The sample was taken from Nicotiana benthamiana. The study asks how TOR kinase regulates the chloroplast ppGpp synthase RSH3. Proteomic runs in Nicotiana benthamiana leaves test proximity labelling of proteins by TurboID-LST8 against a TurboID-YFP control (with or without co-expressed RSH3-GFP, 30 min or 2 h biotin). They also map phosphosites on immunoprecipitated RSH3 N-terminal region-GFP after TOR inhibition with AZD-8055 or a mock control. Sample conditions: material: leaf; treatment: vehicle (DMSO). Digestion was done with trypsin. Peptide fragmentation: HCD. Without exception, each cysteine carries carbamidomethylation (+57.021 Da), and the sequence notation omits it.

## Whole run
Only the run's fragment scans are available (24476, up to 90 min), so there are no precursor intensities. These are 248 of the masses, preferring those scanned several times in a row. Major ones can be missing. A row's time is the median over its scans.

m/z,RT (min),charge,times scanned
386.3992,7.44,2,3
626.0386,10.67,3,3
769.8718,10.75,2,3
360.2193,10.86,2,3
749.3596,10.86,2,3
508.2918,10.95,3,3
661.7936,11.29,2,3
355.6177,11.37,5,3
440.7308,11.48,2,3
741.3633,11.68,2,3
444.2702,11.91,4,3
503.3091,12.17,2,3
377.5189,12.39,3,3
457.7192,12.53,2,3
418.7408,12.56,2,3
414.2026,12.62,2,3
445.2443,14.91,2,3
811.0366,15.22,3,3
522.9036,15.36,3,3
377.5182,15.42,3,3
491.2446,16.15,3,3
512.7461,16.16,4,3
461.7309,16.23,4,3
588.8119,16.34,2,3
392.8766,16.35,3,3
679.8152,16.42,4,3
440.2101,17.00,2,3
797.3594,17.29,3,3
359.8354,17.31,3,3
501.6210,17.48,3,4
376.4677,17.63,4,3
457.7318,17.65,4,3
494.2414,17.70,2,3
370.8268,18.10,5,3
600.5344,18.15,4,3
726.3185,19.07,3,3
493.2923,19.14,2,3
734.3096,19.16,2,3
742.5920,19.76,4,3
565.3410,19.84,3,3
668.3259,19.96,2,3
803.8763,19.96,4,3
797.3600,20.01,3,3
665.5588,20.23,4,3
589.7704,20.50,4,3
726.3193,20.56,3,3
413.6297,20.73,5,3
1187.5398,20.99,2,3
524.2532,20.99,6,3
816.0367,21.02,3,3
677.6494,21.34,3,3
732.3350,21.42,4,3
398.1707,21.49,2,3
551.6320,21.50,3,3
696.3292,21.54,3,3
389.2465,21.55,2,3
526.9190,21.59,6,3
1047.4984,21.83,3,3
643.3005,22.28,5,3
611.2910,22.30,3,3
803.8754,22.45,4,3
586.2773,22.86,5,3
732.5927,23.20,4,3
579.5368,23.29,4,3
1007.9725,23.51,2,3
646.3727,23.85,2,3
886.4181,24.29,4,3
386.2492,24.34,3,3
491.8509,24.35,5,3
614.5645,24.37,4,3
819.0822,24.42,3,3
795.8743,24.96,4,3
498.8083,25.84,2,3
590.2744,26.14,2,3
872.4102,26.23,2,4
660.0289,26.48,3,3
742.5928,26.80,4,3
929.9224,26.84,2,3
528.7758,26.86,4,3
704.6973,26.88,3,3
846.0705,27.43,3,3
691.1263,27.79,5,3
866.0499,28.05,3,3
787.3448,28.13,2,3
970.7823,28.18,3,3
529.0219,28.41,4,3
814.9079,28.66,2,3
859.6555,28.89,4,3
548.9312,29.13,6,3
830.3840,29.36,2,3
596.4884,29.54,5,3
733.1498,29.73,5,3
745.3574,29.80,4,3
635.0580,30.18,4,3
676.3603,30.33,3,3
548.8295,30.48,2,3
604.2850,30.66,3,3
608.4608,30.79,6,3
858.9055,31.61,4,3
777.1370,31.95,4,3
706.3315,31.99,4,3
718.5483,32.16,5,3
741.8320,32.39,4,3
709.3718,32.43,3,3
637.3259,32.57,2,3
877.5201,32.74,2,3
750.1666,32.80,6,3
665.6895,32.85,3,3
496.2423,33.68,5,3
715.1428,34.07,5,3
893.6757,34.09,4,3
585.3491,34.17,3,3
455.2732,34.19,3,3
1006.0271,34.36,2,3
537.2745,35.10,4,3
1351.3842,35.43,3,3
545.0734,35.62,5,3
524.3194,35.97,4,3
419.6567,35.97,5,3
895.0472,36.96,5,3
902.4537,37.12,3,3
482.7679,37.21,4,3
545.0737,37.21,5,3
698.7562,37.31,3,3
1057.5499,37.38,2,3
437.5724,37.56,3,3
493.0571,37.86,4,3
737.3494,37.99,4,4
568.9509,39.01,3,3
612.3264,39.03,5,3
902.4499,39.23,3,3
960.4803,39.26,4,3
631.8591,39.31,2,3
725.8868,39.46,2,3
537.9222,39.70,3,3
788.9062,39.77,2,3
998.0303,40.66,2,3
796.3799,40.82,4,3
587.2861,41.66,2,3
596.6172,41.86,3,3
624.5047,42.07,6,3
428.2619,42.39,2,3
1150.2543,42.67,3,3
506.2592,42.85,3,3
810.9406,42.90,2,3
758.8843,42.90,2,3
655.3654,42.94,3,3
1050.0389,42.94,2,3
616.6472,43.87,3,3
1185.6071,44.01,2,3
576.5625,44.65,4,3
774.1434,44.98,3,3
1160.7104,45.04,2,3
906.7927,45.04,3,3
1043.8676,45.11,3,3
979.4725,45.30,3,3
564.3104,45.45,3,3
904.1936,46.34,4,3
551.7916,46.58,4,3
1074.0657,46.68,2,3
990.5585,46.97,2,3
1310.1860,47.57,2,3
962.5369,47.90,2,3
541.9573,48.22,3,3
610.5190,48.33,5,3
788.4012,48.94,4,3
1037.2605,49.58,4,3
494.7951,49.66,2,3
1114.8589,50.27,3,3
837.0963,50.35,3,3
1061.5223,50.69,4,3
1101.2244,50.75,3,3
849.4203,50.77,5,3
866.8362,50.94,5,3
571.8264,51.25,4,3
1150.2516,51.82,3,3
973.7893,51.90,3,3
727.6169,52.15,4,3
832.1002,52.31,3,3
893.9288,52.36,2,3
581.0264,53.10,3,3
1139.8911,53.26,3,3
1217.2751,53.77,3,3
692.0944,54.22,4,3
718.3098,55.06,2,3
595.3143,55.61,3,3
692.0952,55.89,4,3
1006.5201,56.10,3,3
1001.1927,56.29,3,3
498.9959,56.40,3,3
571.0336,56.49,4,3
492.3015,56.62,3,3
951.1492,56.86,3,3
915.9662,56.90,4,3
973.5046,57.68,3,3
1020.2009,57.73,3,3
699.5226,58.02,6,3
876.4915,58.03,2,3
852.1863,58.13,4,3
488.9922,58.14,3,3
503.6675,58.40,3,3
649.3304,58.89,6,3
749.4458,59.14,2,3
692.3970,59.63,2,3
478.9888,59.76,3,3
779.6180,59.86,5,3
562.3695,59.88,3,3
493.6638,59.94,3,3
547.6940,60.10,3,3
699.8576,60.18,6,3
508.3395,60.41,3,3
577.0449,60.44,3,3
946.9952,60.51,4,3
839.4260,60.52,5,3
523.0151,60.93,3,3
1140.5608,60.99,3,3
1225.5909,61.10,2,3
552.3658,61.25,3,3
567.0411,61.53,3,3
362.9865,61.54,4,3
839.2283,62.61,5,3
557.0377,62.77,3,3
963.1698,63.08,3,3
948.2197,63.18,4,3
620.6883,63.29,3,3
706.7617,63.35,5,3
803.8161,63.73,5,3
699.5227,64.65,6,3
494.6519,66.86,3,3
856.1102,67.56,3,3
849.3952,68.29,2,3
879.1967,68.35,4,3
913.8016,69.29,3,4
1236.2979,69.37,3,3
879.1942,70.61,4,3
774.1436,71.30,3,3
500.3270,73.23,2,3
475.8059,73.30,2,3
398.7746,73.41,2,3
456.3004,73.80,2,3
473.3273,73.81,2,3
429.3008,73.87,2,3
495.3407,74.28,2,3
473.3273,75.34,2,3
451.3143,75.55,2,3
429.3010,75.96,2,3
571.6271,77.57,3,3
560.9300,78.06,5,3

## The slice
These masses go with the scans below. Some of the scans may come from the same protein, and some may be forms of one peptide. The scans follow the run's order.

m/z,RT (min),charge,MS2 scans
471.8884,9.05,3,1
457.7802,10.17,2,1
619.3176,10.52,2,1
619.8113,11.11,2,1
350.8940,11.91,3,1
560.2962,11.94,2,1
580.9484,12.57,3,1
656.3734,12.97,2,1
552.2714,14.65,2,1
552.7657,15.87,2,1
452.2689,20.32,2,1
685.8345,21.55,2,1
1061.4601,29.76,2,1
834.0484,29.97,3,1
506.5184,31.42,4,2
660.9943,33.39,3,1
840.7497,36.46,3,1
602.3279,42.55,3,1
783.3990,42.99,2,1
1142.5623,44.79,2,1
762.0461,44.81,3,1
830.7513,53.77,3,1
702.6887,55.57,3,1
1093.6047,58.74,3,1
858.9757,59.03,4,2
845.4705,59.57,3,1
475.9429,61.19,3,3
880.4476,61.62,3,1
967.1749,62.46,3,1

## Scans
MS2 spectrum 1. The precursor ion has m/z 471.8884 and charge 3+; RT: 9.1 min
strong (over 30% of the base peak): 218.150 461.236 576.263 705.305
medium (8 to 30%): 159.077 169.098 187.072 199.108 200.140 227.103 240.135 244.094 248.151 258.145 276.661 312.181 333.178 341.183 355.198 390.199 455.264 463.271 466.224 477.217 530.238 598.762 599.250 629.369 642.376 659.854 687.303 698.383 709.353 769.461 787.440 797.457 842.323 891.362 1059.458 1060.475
Peak identities: y2 (218.15), y3 (333.18), y4 (390.20), y5 (461.24), y6 (576.26), y7 (705.31), y9 (891.36), y11 (1059.46), y11(2+) (530.24), b2 (227.10), b3 (355.20), b7 (709.35), b9(2+) (477.22), b12(2+) (598.76), y2-H2O (200.14), y7-H2O (687.30), b3-H2O(2+) (169.10), a2 (199.11), int(GE-CO) (159.08), int(GE) (187.07), int(EK-H2O) (240.14), int(DAG) (244.09), int(EK) (258.15)
Match: PEKPAGEEDAGDAK (confidence 0.99)
From: Plasminogen activator inhibitor 1 RNA-binding protein-like (LOC104217876, A0A1U7VJK4, Nicotiana sylvestris)

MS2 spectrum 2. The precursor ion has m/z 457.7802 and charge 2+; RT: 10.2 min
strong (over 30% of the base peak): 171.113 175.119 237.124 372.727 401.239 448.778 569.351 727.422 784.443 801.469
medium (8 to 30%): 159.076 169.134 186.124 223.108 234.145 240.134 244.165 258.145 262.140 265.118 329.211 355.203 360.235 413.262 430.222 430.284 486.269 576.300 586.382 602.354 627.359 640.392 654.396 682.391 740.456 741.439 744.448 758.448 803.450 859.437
Peak identities: y1 (175.12), y3 (430.28), y5 (586.38), y6(2+) (329.21), y7 (744.45), y7(2+) (372.73), y8 (801.47), y8(2+) (401.24), b2 (171.11), b3 (258.15), y3-NH3 (413.26), y5-NH3 (569.35), y6-NH3 (640.39), y7-NH3 (727.42), y8-NH3 (784.44), b3-H2O (240.13), precursor-H2O(2+) (448.78), int(SA) (159.08)
Match: IGSAGVVRR (confidence 0.99)
From: 40S ribosomal protein S5 (LOC104231321, A0A1U7WZ44, Nicotiana sylvestris)

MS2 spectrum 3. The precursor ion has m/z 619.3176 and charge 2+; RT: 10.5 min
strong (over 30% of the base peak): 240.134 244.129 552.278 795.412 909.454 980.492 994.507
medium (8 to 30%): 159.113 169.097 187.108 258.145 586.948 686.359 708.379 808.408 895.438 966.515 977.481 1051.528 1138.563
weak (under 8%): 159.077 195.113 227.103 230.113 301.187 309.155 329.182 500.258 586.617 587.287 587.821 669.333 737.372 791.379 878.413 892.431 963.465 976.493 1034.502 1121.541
Peak identities: y2 (244.13), y5 (552.28), y6 (708.38), y7 (795.41), y8 (909.45), y9 (980.49), y10 (1051.53), y11 (1138.56), b2 (187.11), b3 (258.15), b4 (329.18), b7 (686.36), b10 (994.51), y2-NH3 (227.10), y8-NH3 (892.43), y9-NH3 (963.47), y10-NH3 (1034.50), y11-NH3 (1121.54), b2-H2O (169.10), b3-H2O (240.13), b7-NH3 (669.33), b10-H2O (976.49), b10-NH3 (977.48), a2 (159.11), a4 (301.19), a10 (966.52), int(SA) (159.08), int(PP) (195.11), int(SAA) (230.11), int(PPN) (309.16)
Match: VSAANSRPPNPQ (confidence 0.99)
From: pyruvate decarboxylase (LOC107766552, A0A1S3XMD9, Nicotiana tabacum)

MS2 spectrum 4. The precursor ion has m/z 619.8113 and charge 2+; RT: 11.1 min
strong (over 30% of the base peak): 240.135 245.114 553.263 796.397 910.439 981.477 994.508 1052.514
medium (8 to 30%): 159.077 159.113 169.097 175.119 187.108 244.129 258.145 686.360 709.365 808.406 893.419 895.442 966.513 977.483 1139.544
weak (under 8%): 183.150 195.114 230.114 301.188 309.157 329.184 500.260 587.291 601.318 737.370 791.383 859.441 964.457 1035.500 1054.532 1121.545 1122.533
Relative to scan 3, this peptide measures about 0.99 Da heavier. Shared peaks include scan 3's b2, b3, b4, b7 and b10. Shifted by that mass: scan 3's y2 to 245.11, y5 to 553.26, y6 to 709.37, y7 to 796.40, y8 to 910.44.
Peak identities: y2 (245.11), y5 (553.26), y6 (709.37), y7 (796.40), y8 (910.44), y9 (981.48), y10 (1052.51), y11 (1139.54), b2 (187.11), b3 (258.15), b4 (329.18), b7 (686.36), b10 (994.51), y8-NH3 (893.42), y9-NH3 (964.46), y11-H2O (1121.55), b2-H2O (169.10), b3-H2O (240.14), b10-NH3 (977.48), a2 (159.11), a4 (301.19), a10 (966.51), int(SA) (159.08), int(PP) (195.11), int(SAA) (230.11), int(PPN) (309.16)
Match: VSAANSRPPNPQ(+0.98) (confidence 0.98)
From: pyruvate decarboxylase (LOC107766552, A0A1S3XMD9, Nicotiana tabacum)

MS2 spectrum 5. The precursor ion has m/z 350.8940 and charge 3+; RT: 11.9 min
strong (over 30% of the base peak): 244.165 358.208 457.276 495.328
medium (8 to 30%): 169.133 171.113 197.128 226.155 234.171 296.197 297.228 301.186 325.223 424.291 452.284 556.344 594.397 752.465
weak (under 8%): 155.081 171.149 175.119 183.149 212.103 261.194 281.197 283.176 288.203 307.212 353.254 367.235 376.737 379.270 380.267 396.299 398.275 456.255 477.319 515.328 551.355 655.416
Peak identities: y2 (244.17), y3 (301.19), y4 (358.21), y5 (457.28), y6 (556.34), y7 (655.42), y8 (752.47), y8(2+) (376.74), b2 (171.11), b5 (495.33), b6 (594.40), y2-H2O (226.16), y3-H2O (283.18), b3-H2O (281.20), b5-H2O (477.32), b8-NH3(2+) (367.24), int(GP) (155.08), int(PV-CO) (169.13), int(PV) (197.13), int(GGP) (212.10), int(PVV) (296.20), int(VKP) (325.22), int(VKPV) (424.29), int(PVVVG) (452.28)
Match: AVKPVVVGGPK (confidence 0.99)
From: pyruvate decarboxylase (LOC107766552, A0A1S3XMD9, Nicotiana tabacum)

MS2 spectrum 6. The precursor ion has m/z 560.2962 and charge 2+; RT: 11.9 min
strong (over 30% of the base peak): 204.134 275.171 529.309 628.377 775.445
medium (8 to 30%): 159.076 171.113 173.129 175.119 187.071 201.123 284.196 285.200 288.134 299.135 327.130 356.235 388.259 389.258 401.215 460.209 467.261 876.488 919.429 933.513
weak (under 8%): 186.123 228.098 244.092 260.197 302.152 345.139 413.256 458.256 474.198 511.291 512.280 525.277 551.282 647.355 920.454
Peak identities: y4 (529.31), y5 (628.38), y6 (775.45), y7 (876.49), y8 (933.51), y8(2+) (467.26), b2 (187.07), b3 (244.09), b4 (345.14), y4-NH3 (512.28), y8-H2O(2+) (458.26), b4-H2O (327.13), b5-H2O (474.20), a2 (159.08), precursor-H2O(2+) (551.28)
Match: ADGTFVPREK (confidence 0.99)
From: U1 small nuclear ribonucleoprotein A (LOC104221308, A0A1U7VW84, Nicotiana sylvestris)

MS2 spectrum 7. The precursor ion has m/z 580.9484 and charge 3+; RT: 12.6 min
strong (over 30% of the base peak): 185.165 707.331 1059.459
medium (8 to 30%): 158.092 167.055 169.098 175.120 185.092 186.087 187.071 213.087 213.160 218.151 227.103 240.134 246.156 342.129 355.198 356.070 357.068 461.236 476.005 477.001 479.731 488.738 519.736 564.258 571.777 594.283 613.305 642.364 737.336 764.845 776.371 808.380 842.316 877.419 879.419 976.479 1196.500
Relative to scan 1, the neutral mass is about 327.18 Da heavier. Recurring here: that scan's y2, y5 and y11.
Peak identities: y2 (218.15), y5 (461.24), y11 (1059.46), y12(2+) (594.28), y14(2+) (707.33), y15(2+) (764.85), b2 (213.16), a2 (185.17), int(DPE) (342.13), int(PEK) (355.20)
Match: IVDPEKPAGEEDAGDAK (confidence 0.90)
From: Plasminogen activator inhibitor 1 RNA-binding protein-like (LOC104217876, A0A1U7VJK4, Nicotiana sylvestris)

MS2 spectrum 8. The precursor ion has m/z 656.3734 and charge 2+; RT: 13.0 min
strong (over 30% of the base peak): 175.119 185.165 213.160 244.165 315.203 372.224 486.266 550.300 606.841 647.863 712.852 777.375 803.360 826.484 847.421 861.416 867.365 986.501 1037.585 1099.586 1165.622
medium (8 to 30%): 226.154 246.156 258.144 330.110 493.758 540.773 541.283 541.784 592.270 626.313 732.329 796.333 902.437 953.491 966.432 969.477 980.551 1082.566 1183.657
Peak identities: y5 (486.27), y10 (986.50), y10(2+) (493.76), y11 (1099.59), y11(2+) (550.30), y12(2+) (606.84), b2 (213.16), b8 (826.48), b10 (980.55), b11 (1037.59), b12 (1165.62), y2-NH3 (258.14), y10-NH3 (969.48), y11-NH3 (1082.57), y11-H2O(2+) (541.28), y11-NH3(2+) (541.78), a2 (185.17), precursor-NH3(2+) (647.86)
Match: VLIGGRETPGGQK (confidence 0.99)
From: UDP-glucose 6-dehydrogenase (LOC104210395, A0A1U7V771, Nicotiana sylvestris)

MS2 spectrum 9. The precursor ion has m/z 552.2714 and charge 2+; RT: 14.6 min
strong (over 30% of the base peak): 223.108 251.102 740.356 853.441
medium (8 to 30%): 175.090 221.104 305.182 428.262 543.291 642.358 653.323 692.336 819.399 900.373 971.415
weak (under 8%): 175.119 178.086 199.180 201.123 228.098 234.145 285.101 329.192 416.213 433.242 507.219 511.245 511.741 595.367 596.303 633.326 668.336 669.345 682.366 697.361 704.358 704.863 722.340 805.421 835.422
Peak identities: y2 (234.15), y3 (305.18), y4 (433.24), y5 (596.30), y6 (653.32), y7 (740.36), y8 (853.44), b2 (251.10), y4-NH3 (416.21), y7-H2O (722.34), y8-H2O (835.42), a2 (223.11), int(IS) (201.12)
Match: SYISGYQASK (confidence 0.99)
From: Elongation factor 1-delta 1-like isoform X1 (LOC104238113, A0A1U7XW19, Nicotiana sylvestris)

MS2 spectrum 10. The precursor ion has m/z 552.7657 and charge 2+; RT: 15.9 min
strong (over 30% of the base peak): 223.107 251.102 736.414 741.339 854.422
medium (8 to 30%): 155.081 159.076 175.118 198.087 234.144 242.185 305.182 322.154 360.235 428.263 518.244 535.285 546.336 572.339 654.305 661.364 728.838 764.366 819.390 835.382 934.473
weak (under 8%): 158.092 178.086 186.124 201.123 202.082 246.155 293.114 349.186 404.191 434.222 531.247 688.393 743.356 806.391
Against scan 9, this peptide measures about 0.99 Da heavier. Shared peaks include scan 9's b2, y2 and y3. Moved by the same mass: scan 9's y4 to 434.22, y6 to 654.31, y7 to 741.34, y8 to 854.42.
Peak identities: y2 (234.14), y3 (305.18), y4 (434.22), y6 (654.31), y7 (741.34), y8 (854.42), b2 (251.10), a2 (223.11), int(AS) (159.08), int(IS) (201.12), int(YQ(+0.98)) (293.11)
Match: SYISGYQ(+0.98)ASK (confidence 0.99)
From: Elongation factor 1-delta 1-like isoform X1 (LOC104238113, A0A1U7XW19, Nicotiana sylvestris)

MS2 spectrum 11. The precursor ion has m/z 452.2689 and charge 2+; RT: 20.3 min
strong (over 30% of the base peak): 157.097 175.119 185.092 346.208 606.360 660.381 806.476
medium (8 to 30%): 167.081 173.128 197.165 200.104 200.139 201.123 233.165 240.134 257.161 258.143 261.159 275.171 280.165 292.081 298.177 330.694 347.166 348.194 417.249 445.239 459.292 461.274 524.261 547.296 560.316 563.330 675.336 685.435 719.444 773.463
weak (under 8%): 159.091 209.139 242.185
Peak identities: y2 (275.17), y3 (346.21), y4 (459.29), y5 (606.36), y6 (719.44), y7 (806.48), b2 (185.09), b3 (298.18), b4 (445.24), y2-H2O (257.16), y2-NH3 (258.14), b2-H2O (167.08), b3-H2O (280.17), a2 (157.10), a4 (417.25), int(SL-CO) (173.13), int(AQ) (200.10), int(SL) (201.12), int(LF-CO) (233.17), int(LF) (261.16), int(SLF) (348.19), int(SLFI) (461.27)
Match: PSLFIAQK (confidence 0.99)
From: Plasminogen activator inhibitor 1 RNA-binding protein-like (LOC104217876, A0A1U7VJK4, Nicotiana sylvestris)

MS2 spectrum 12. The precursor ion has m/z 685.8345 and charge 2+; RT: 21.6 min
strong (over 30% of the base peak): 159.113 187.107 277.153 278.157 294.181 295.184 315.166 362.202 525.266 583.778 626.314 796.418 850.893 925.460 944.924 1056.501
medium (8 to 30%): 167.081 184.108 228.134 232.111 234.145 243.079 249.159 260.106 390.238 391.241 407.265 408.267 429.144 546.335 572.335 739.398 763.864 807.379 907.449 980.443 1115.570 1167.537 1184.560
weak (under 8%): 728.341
Peak identities: y2 (234.15), y4 (362.20), y5 (525.27), y6 (626.31), y7 (739.40), y8 (796.42), y9 (925.46), y10 (1056.50), y11 (1184.56), b2 (187.11), b3 (315.17), y9-H2O (907.45), y11-NH3 (1167.54), y11-H2O(2+) (583.78), a2 (159.11), int(VQ) (228.13), int(QM-CO) (232.11), int(QM) (260.11)
Match: SVQMEGLTYGASK (confidence 0.99)
From: Elongation factor 1-delta 1-like isoform X1 (LOC104238113, A0A1U7XW19, Nicotiana sylvestris)

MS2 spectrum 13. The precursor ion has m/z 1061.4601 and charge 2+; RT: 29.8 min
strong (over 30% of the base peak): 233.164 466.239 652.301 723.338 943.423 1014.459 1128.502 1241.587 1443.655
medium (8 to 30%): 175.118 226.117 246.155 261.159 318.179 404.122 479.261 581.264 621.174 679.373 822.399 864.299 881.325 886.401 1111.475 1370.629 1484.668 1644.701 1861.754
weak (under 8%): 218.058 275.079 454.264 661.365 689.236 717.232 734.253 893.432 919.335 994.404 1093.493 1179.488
Peak identities: y1 (175.12), y2 (246.16), y4 (466.24), y5 (581.26), y6 (652.30), y7 (723.34), y8 (886.40), y9 (943.42), y10 (1014.46), y11 (1128.50), y12 (1241.59), y13 (1370.63), y14 (1484.67), y15 (1644.70), y17 (1861.75), b2 (261.16), b3 (318.18), b7 (881.33), b8 (994.40), b10 (1179.49), y11-NH3 (1111.48), b7-NH3 (864.30), a2 (233.16), int(GC) (218.06), int(CN) (275.08), int(CNE) (404.12)
Match: FIGCCNELNAGYAADGYAR (confidence 0.99)
From: pyruvate decarboxylase (LOC107766552, A0A1S3XMD9, Nicotiana tabacum)

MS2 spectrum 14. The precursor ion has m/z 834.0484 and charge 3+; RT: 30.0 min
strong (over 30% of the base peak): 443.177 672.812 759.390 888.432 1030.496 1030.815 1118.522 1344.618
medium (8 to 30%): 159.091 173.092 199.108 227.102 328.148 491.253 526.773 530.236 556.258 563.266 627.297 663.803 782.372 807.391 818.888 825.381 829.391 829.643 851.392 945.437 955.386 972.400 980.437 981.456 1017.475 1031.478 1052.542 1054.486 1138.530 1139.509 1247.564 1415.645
Peak identities: y5 (563.27), y7 (759.39), y8 (888.43), y9 (1017.48), y10 (1118.52), y11 (1247.56), y12 (1344.62), y12(2+) (672.81), y13 (1415.65), y15(2+) (829.39), b5 (530.24), b9 (972.40), y12-H2O(2+) (663.80), b9-NH3 (955.39), b11-NH3 (1139.51), int(TP) (199.11), int(PE) (227.10), int(PET) (328.15), int(PTDE) (443.18), int(PTDEI) (556.26), int(PTDEIA) (627.30), Imm-W (159.09)
Match: ANWGTPTDEIAPETEEPVTEGEK (confidence 0.99)
From: Plasminogen activator inhibitor 1 RNA-binding protein-like (LOC104217876, A0A1U7VJK4, Nicotiana sylvestris)

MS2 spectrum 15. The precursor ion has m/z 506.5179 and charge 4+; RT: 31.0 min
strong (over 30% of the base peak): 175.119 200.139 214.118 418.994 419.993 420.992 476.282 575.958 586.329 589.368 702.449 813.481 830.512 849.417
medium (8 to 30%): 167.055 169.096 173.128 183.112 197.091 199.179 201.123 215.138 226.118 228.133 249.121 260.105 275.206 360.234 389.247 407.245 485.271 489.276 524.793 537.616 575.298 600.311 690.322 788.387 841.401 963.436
Peak identities: y2 (275.21), y3 (389.25), y4 (476.28), y5 (589.37), y6 (702.45), y7 (830.51), y9(2+) (524.79), b2 (214.12), y7-NH3 (813.48), y7-NH3(2+) (407.25), b2-NH3 (197.09)
Match: VNLDKEFESMQLLSNKK (confidence 0.99)
From: Plasminogen activator inhibitor 1 RNA-binding protein-like (LOC104217876, A0A1U7VJK4, Nicotiana sylvestris)

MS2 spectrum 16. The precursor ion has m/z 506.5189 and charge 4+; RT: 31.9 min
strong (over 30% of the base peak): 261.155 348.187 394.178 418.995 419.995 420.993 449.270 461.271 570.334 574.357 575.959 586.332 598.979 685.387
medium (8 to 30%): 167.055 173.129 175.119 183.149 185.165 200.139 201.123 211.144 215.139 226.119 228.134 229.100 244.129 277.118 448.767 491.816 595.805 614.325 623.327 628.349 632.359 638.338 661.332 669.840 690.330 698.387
Peak identities: y2 (261.16), y3 (348.19), y4 (461.27), y5 (574.36), b10(2+) (595.81), b11(2+) (661.33), y2-NH3 (244.13), y6-NH3 (685.39), b2-NH3 (211.14)
Match: KVNLDKEFESMQLLSNK (confidence 0.90)
From: Plasminogen activator inhibitor 1 RNA-binding protein-like (LOC104217876, A0A1U7VJK4, Nicotiana sylvestris)

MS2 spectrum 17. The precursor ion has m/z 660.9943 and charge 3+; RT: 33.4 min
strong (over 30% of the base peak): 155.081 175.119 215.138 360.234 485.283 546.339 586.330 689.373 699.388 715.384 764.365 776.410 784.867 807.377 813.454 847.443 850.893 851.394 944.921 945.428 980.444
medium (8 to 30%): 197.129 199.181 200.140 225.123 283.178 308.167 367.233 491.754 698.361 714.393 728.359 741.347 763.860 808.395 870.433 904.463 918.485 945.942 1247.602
Peak identities: y7 (904.46), y10 (1247.60), y12(2+) (741.35), y13(2+) (784.87), b2-H2O (225.12), a2 (215.14)
Match: ELGISSFDDLEEEKELK (confidence 0.85)
From: DNA-directed RNA polymerase subunit (LOC104217888, A0A1U7VNI8, Nicotiana sylvestris)

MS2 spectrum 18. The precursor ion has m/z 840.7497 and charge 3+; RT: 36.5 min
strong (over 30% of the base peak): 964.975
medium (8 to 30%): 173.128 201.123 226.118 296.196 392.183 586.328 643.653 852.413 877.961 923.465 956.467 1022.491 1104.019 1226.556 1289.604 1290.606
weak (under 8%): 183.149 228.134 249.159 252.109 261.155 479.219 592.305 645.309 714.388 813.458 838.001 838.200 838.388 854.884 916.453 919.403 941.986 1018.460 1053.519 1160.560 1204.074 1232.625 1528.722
Peak identities: y2 (261.16), y4 (479.22), y10 (1232.63), y14(2+) (852.41), y15(2+) (916.45), y17(2+) (1022.49), y18(2+) (1104.02), y19(2+) (1160.56), y20(2+) (1204.07), b2 (201.12), b5 (592.31), b16(2+) (964.98), b3-H2O (296.20), b16-NH3(2+) (956.47), a2 (173.13), int(PQ) (226.12), int(QV) (228.13), int(IYD) (392.18)
Match: LSIYDPQVQEDQIQRDLSMNK (confidence 0.99)
From: UDP-glucose 6-dehydrogenase (LOC104210395, A0A1U7V771, Nicotiana sylvestris)

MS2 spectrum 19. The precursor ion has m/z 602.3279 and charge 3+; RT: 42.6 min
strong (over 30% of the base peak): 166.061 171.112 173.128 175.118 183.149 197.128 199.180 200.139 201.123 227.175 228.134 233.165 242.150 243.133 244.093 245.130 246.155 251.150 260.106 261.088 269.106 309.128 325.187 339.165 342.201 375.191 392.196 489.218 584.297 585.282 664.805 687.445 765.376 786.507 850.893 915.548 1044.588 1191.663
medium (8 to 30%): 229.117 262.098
Peak identities: y6 (687.45), y7 (786.51), y8 (915.55), y9 (1044.59), y10 (1191.66)
Match: TGNEIVFEEVVEALKK (confidence 0.90)
From: GDSL esterase/lipase At5g45920 (LOC104231728, A0A1U7X093, Nicotiana sylvestris)

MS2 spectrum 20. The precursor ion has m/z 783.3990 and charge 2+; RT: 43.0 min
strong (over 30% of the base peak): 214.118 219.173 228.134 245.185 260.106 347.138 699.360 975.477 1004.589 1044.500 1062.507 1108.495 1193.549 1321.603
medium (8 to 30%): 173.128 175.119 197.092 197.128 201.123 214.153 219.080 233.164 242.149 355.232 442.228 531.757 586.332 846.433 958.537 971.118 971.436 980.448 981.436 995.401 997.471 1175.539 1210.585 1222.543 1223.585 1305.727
Peak identities: y2 (245.19), b2 (214.12), b4 (442.23), b6 (699.36), b7 (846.43), b8 (975.48), b9 (1062.51), b9(2+) (531.76), b10 (1193.55), b11 (1321.60), y3-H2O (355.23), b2-NH3 (197.09), b9-H2O (1044.50), b10-H2O (1175.54), int(QL-CO) (214.15), int(SM) (219.08), int(NL) (228.13), int(QL) (242.15), int(MQ) (260.11), int(SMQ) (347.14)
Match: VNLDKEFESMQLL (confidence 0.99)
From: Plasminogen activator inhibitor 1 RNA-binding protein-like (LOC104217876, A0A1U7VJK4, Nicotiana sylvestris)

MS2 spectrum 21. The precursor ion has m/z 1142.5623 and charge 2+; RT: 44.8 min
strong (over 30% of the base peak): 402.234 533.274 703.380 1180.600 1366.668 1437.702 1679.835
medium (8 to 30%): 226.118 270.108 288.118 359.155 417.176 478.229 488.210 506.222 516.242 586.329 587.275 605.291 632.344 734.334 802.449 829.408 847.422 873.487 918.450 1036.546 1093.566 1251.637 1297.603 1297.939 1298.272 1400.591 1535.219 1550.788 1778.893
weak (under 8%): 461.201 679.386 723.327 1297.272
Peak identities: y4 (402.23), y5 (533.27), y6 (632.34), y7 (703.38), y8 (802.45), y9 (873.49), y10 (1036.55), y11 (1093.57), y12 (1180.60), y13 (1251.64), y14 (1366.67), y15 (1437.70), y16 (1550.79), y17 (1679.84), y18 (1778.89), b3 (288.12), b4 (359.16), b5 (506.22), b6 (605.29), b7 (734.33), b8 (847.42), b9 (918.45), y5-NH3 (516.24), b3-H2O (270.11), b5-H2O (488.21), b6-H2O (587.28), b8-H2O (829.41), a5 (478.23)
Match: ASEAFVELADASGYAVAVMPSAK (confidence 0.99)
From: pyruvate decarboxylase (LOC107766552, A0A1S3XMD9, Nicotiana tabacum)

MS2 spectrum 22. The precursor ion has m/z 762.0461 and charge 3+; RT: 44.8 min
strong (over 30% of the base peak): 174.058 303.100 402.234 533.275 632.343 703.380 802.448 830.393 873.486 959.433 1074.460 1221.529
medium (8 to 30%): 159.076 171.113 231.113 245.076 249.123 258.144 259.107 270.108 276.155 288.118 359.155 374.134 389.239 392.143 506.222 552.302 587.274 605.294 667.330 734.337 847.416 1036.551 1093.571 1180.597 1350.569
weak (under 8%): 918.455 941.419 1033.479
Same neutral mass as scan 21, in a different charge state and at about the same time. Shared peaks include scan 21's y5, y6, y7, y8, y9, y10, y11 and y12.
Peak identities: y4 (402.23), y5 (533.28), y6 (632.34), y7 (703.38), y8 (802.45), y9 (873.49), y10 (1036.55), y11 (1093.57), y12 (1180.60), b2 (159.08), b3 (288.12), b4 (359.16), b5 (506.22), b6 (605.29), b7 (734.34), b8 (847.42), b9 (918.46), b10 (1033.48), b3-H2O (270.11), b6-H2O (587.27), int(AV) (171.11)
Match: ASEAFVELADASGYAVAVMPSAK (confidence 0.99)
From: pyruvate decarboxylase (LOC107766552, A0A1S3XMD9, Nicotiana tabacum)

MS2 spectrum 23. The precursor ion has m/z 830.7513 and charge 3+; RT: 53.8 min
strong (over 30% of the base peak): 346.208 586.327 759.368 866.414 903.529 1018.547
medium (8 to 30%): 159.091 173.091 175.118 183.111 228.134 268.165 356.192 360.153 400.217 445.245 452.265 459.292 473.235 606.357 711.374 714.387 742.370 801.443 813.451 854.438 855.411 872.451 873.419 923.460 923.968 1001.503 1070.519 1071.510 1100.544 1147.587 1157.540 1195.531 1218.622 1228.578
Against scan 11, this peptide measures about 1586.71 Da heavier. Shared peaks include that scan's y3, y4 and y5.
Peak identities: y3 (346.21), y4 (459.29), y5 (606.36), y8 (903.53), y8(2+) (452.27), y9 (1018.55), y10 (1147.59), y11 (1218.62), y17(2+) (923.97), b2 (173.09), b4 (400.22), b7 (759.37), b8 (872.45), b3-H2O (268.17), b8-H2O (854.44), b8-NH3 (855.41), int(LN) (228.13), int(PFD) (360.15), int(PSLF) (445.25), int(PFDL) (473.24)
Match: ATLNPFDLLGDDAEDPSLFIAQK (confidence 0.99)
From: Plasminogen activator inhibitor 1 RNA-binding protein-like (LOC104217876, A0A1U7VJK4, Nicotiana sylvestris)

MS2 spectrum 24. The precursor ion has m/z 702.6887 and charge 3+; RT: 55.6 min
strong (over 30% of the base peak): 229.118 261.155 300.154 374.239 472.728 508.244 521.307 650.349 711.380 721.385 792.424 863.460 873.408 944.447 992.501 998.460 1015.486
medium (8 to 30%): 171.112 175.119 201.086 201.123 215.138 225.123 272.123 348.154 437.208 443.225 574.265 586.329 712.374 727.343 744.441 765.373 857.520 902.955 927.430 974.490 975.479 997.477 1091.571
Peak identities: y2 (261.16), y3 (374.24), y4 (521.31), y5 (650.35), y6 (721.39), y7 (792.42), y8 (863.46), y9 (992.50), y10 (1091.57), b2 (201.12), b4 (443.23), b5 (574.27), b8 (873.41), b9 (944.45), b10 (1015.49), y9-H2O (974.49), y9-NH3 (975.48), b7-NH3 (727.34), b9-NH3 (927.43), b10-H2O (997.48), b10-NH3 (998.46), int(GL) (171.11), int(EA) (201.09), int(VE) (229.12), int(EAA) (272.12), int(GLE) (300.15), int(AEF) (348.15)
Match: LSNQMGLEAAVEAAAEFLNK (confidence 0.99)
From: pyruvate decarboxylase (LOC107766552, A0A1S3XMD9, Nicotiana tabacum)

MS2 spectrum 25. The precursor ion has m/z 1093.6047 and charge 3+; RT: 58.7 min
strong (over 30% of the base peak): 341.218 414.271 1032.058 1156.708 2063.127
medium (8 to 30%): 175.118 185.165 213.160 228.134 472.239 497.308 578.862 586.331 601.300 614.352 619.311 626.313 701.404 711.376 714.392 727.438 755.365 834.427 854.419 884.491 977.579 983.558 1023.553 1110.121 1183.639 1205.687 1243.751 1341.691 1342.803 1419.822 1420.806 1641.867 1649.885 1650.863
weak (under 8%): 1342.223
Peak identities: y4 (414.27), y6 (614.35), y7 (727.44), y9 (977.58), y11 (1205.69), y13 (1419.82), y19 (2063.13), y19(2+) (1032.06), y21(2+) (1110.12), y22(2+) (1183.64), b2 (213.16), b3 (341.22), b5 (497.31), y13-H2O(2+) (701.40), y19-NH3(2+) (1023.55), a2 (185.17), int(VQ) (228.13)
Match: LVQVGVTDVFGVPGDFNLTLLDHLIAEPGLK with an M+2 precursor (confidence 0.90)
From: pyruvate decarboxylase (LOC107766552, A0A1S3XMD9, Nicotiana tabacum)

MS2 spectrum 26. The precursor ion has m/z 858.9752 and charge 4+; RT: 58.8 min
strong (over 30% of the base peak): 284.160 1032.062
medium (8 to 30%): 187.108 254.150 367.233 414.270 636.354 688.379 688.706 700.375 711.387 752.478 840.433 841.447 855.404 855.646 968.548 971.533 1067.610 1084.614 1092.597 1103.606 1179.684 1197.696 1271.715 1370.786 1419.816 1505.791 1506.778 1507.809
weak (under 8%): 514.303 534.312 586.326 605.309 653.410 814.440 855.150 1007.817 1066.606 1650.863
Peak identities: y4 (414.27), y10 (1092.60), y13 (1419.82), y19(2+) (1032.06), y19(3+) (688.38), b6 (653.41), b7 (752.48), b9 (968.55), b10 (1067.61), b10(2+) (534.31), b12 (1271.72), b12(2+) (636.35), b13 (1370.79), b15-NH3 (1507.81), int(GVP) (254.15)
Match: RLVQVGVTDVFGVPGDFNLTLLDHLIAEPGLK (confidence 0.90)
From: pyruvate decarboxylase (LOC107766552, A0A1S3XMD9, Nicotiana tabacum)

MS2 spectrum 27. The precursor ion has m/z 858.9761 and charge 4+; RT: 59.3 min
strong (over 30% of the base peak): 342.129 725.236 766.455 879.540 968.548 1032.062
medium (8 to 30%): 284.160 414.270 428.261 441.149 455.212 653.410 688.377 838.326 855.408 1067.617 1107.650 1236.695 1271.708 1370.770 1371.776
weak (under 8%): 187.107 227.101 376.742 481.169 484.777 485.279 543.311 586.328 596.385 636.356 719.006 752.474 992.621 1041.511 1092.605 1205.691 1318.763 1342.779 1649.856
The same precursor as scan 26. Shared peaks include that scan's b10, b12, b12(2+), b13, y4, y10, y19(2+) and y19(3+).
Peak identities: y4 (414.27), y5 (543.31), y10 (1092.61), y11 (1205.69), y12 (1318.76), y19(2+) (1032.06), y19(3+) (688.38), b5 (596.39), b6 (653.41), b7 (752.47), b7(2+) (376.74), b9 (968.55), b9(2+) (484.78), b10 (1067.62), b12 (1271.71), b12(2+) (636.36), b13 (1370.77), a13 (1342.78), b9(2+) iso1 (485.28), b13 iso1 (1371.78)
Match: RLVQVGVTDVFGVPGDFNLTLLDHLIAEPGLK (confidence 0.90)
From: pyruvate decarboxylase (LOC107766552, A0A1S3XMD9, Nicotiana tabacum)

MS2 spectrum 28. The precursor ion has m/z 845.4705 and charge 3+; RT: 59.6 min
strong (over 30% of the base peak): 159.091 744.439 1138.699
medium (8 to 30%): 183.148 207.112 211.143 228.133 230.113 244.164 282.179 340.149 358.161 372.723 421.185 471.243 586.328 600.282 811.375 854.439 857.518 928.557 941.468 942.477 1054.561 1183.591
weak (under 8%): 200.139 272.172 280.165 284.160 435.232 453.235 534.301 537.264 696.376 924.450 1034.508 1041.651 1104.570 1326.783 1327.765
Peak identities: y2 (272.17), y3 (435.23), y4 (534.30), y6 (744.44), y6(2+) (372.72), y7 (857.52), y8 (928.56), y9 (1041.65), y10 (1138.70), y12 (1326.78), b3 (421.19), b6 (811.38), a2 (207.11), int(PL-CO) (183.15), int(IN-CO) (200.14), int(PL) (211.14), int(IN) (228.13), int(PLA) (282.18), int(VSP) (284.16), Imm-W (159.09)
Match: SFWINYVSPLSTPLAIPLVYPR with an M+1 precursor (confidence 0.99)
From: Protein transport protein Sec24-like At4g32640 (LOC104218291, A0A1U7VL17, Nicotiana sylvestris)

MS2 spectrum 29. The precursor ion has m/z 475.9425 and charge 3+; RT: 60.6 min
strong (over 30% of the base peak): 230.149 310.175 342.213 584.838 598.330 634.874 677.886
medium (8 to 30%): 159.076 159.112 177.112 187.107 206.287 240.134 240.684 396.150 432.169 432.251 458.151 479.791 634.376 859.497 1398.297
Peak identities: none
Match: not identified

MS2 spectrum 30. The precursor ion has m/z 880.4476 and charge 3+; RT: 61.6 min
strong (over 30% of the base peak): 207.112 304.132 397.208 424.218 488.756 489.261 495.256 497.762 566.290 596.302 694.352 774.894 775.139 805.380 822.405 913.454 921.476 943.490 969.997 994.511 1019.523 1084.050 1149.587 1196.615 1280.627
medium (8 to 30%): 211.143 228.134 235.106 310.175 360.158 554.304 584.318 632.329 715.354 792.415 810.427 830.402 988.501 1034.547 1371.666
Peak identities: y2 (310.18), y3 (424.22), y4 (495.26), y5 (566.29), y6 (694.35), y7 (822.41), y8 (921.48), y9 (1034.55), y10 (1149.59), y11 (1280.63), b2 (235.11), b8 (830.40), b9 (943.49), y7-NH3 (805.38), a2 (207.11), int(PL) (211.14), int(VQ) (228.13), int(IMD) (360.16), int(PLAD) (397.21), int(PLADAQ) (596.30)
Match: AYPLADAQLTTTIMDLVQQAANYK (confidence 0.99)
From: NHP2-like protein 1 (LOC104222431, A0A1U7WCM0, Nicotiana sylvestris)

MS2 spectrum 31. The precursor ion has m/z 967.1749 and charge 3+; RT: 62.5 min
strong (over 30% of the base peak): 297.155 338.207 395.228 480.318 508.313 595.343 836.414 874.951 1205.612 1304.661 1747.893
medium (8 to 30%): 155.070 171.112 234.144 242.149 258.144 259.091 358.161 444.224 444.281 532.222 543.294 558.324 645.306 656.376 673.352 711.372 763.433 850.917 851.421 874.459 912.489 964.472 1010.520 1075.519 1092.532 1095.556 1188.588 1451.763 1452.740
Peak identities: y2 (234.14), y4 (444.28), y5 (558.32), y6 (673.35), y7 (836.41), y8 (964.47), y9 (1092.53), y10 (1205.61), y12 (1451.76), y15 (1747.89), y15(2+) (874.46), b3 (338.21), b4 (395.23), b5 (508.31), b6 (595.34), y10-NH3 (1188.59), b8-H2O (763.43), a5 (480.32), int(LG) (171.11), int(LQ) (242.15), int(GIS) (258.14), int(EE) (259.09), int(PAQ) (297.16), int(VEE) (358.16), int(PAQF) (444.22), int(PAQFV) (543.29), int(PAQFVL) (656.38)
Match: (-17.03)-QLLGISSVEEIPAQFVLQQYDNPLSK (confidence 0.99)
From: Protein transport protein Sec24-like At4g32640 (LOC104218291, A0A1U7VL17, Nicotiana sylvestris)

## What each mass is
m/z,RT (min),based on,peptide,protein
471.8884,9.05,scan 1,PEKPAGEEDAGDAK,Plasminogen activator inhibitor 1 RNA-binding protein-like (A0A1U7VJK4)
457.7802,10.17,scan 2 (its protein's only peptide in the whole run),IGSAGVVRR,40S ribosomal protein S5 (A0A1U7WZ44) (rests on one peptide)
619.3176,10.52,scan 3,VSAANSRPPNPQ,pyruvate decarboxylase (A0A1S3XMD9)
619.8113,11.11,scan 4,VSAANSRPPNPQ(+0.98),pyruvate decarboxylase (A0A1S3XMD9)
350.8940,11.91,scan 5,AVKPVVVGGPK,pyruvate decarboxylase (A0A1S3XMD9)
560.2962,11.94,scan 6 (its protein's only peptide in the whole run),ADGTFVPREK,U1 small nuclear ribonucleoprotein A (A0A1U7VW84) (rests on one peptide)
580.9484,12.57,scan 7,IVDPEKPAGEEDAGDAK,Plasminogen activator inhibitor 1 RNA-binding protein-like (A0A1U7VJK4)
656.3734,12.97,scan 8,VLIGGRETPGGQK,UDP-glucose 6-dehydrogenase (A0A1U7V771)
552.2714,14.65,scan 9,SYISGYQASK,Elongation factor 1-delta 1-like isoform X1 (A0A1U7XW19)
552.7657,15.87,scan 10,SYISGYQ(+0.98)ASK,Elongation factor 1-delta 1-like isoform X1 (A0A1U7XW19)
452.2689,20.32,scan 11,PSLFIAQK,Plasminogen activator inhibitor 1 RNA-binding protein-like (A0A1U7VJK4)
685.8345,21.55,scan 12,SVQMEGLTYGASK,Elongation factor 1-delta 1-like isoform X1 (A0A1U7XW19)
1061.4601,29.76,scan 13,FIGCCNELNAGYAADGYAR,pyruvate decarboxylase (A0A1S3XMD9)
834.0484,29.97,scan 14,ANWGTPTDEIAPETEEPVTEGEK,Plasminogen activator inhibitor 1 RNA-binding protein-like (A0A1U7VJK4)
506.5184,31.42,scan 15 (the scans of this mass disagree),VNLDKEFESMQLLSNKK,Plasminogen activator inhibitor 1 RNA-binding protein-like (A0A1U7VJK4)
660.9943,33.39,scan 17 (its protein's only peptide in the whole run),ELGISSFDDLEEEKELK,DNA-directed RNA polymerase subunit (A0A1U7VNI8) (rests on one peptide)
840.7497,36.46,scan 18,LSIYDPQVQEDQIQRDLSMNK,UDP-glucose 6-dehydrogenase (A0A1U7V771)
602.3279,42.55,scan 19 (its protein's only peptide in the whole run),TGNEIVFEEVVEALKK,GDSL esterase/lipase At5g45920 (A0A1U7X093) (rests on one peptide)
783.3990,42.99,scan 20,VNLDKEFESMQLL,Plasminogen activator inhibitor 1 RNA-binding protein-like (A0A1U7VJK4)
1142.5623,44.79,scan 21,ASEAFVELADASGYAVAVMPSAK,pyruvate decarboxylase (A0A1S3XMD9)
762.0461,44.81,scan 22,ASEAFVELADASGYAVAVMPSAK,pyruvate decarboxylase (A0A1S3XMD9)
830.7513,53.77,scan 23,ATLNPFDLLGDDAEDPSLFIAQK,Plasminogen activator inhibitor 1 RNA-binding protein-like (A0A1U7VJK4)
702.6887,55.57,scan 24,LSNQMGLEAAVEAAAEFLNK,pyruvate decarboxylase (A0A1S3XMD9)
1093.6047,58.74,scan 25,LVQVGVTDVFGVPGDFNLTLLDHLIAEPGLK with an M+2 precursor,pyruvate decarboxylase (A0A1S3XMD9)
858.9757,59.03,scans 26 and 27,RLVQVGVTDVFGVPGDFNLTLLDHLIAEPGLK,pyruvate decarboxylase (A0A1S3XMD9)
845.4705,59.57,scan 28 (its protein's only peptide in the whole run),SFWINYVSPLSTPLAIPLVYPR with an M+1 precursor,Protein transport protein Sec24-like At4g32640 (A0A1U7VL17) (rests on one peptide)
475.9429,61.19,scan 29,not assigned,-
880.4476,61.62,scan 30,AYPLADAQLTTTIMDLVQQAANYK,NHP2-like protein 1 (A0A1U7WCM0)
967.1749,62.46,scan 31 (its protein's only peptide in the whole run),(-17.03)-QLLGISSVEEIPAQFVLQQYDNPLSK,Protein transport protein Sec24-like At4g32640 (A0A1U7VL17) (rests on one peptide)

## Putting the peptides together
- Scans 1, 7, 11, 14, 15, 16, 20 and 23: 8 peptides of Plasminogen activator inhibitor 1 RNA-binding protein-like (LOC104217876, A0A1U7VJK4, Nicotiana sylvestris). These scans cover residues 2-24, 182-221 and 264-281 of its 369 residues.
- Scans 3, 4, 5, 13, 21, 22, 24, 25, 26 and 27: 7 peptides of pyruvate decarboxylase (LOC107766552, A0A1S3XMD9, Nicotiana tabacum). These scans cover residues 50-100, 229-259, 265-287 and 592-603 of its 603 residues.
- Scans 8 and 18: 2 peptides of UDP-glucose 6-dehydrogenase (LOC104210395, A0A1U7V771, Nicotiana sylvestris). These scans cover residues 174-186 and 360-380 of its 480 residues.
- Scans 9, 10 and 12: 2 peptides of Elongation factor 1-delta 1-like isoform X1 (LOC104238113, A0A1U7XW19, Nicotiana sylvestris). These scans cover residues 25-34 and 171-183 of its 237 residues.
- Scans 28 and 31: 2 peptides of Protein transport protein Sec24-like At4g32640 (LOC104218291, A0A1U7VL17, Nicotiana sylvestris). These scans cover residues 925-946 and 1003-1028 of its 1091 residues.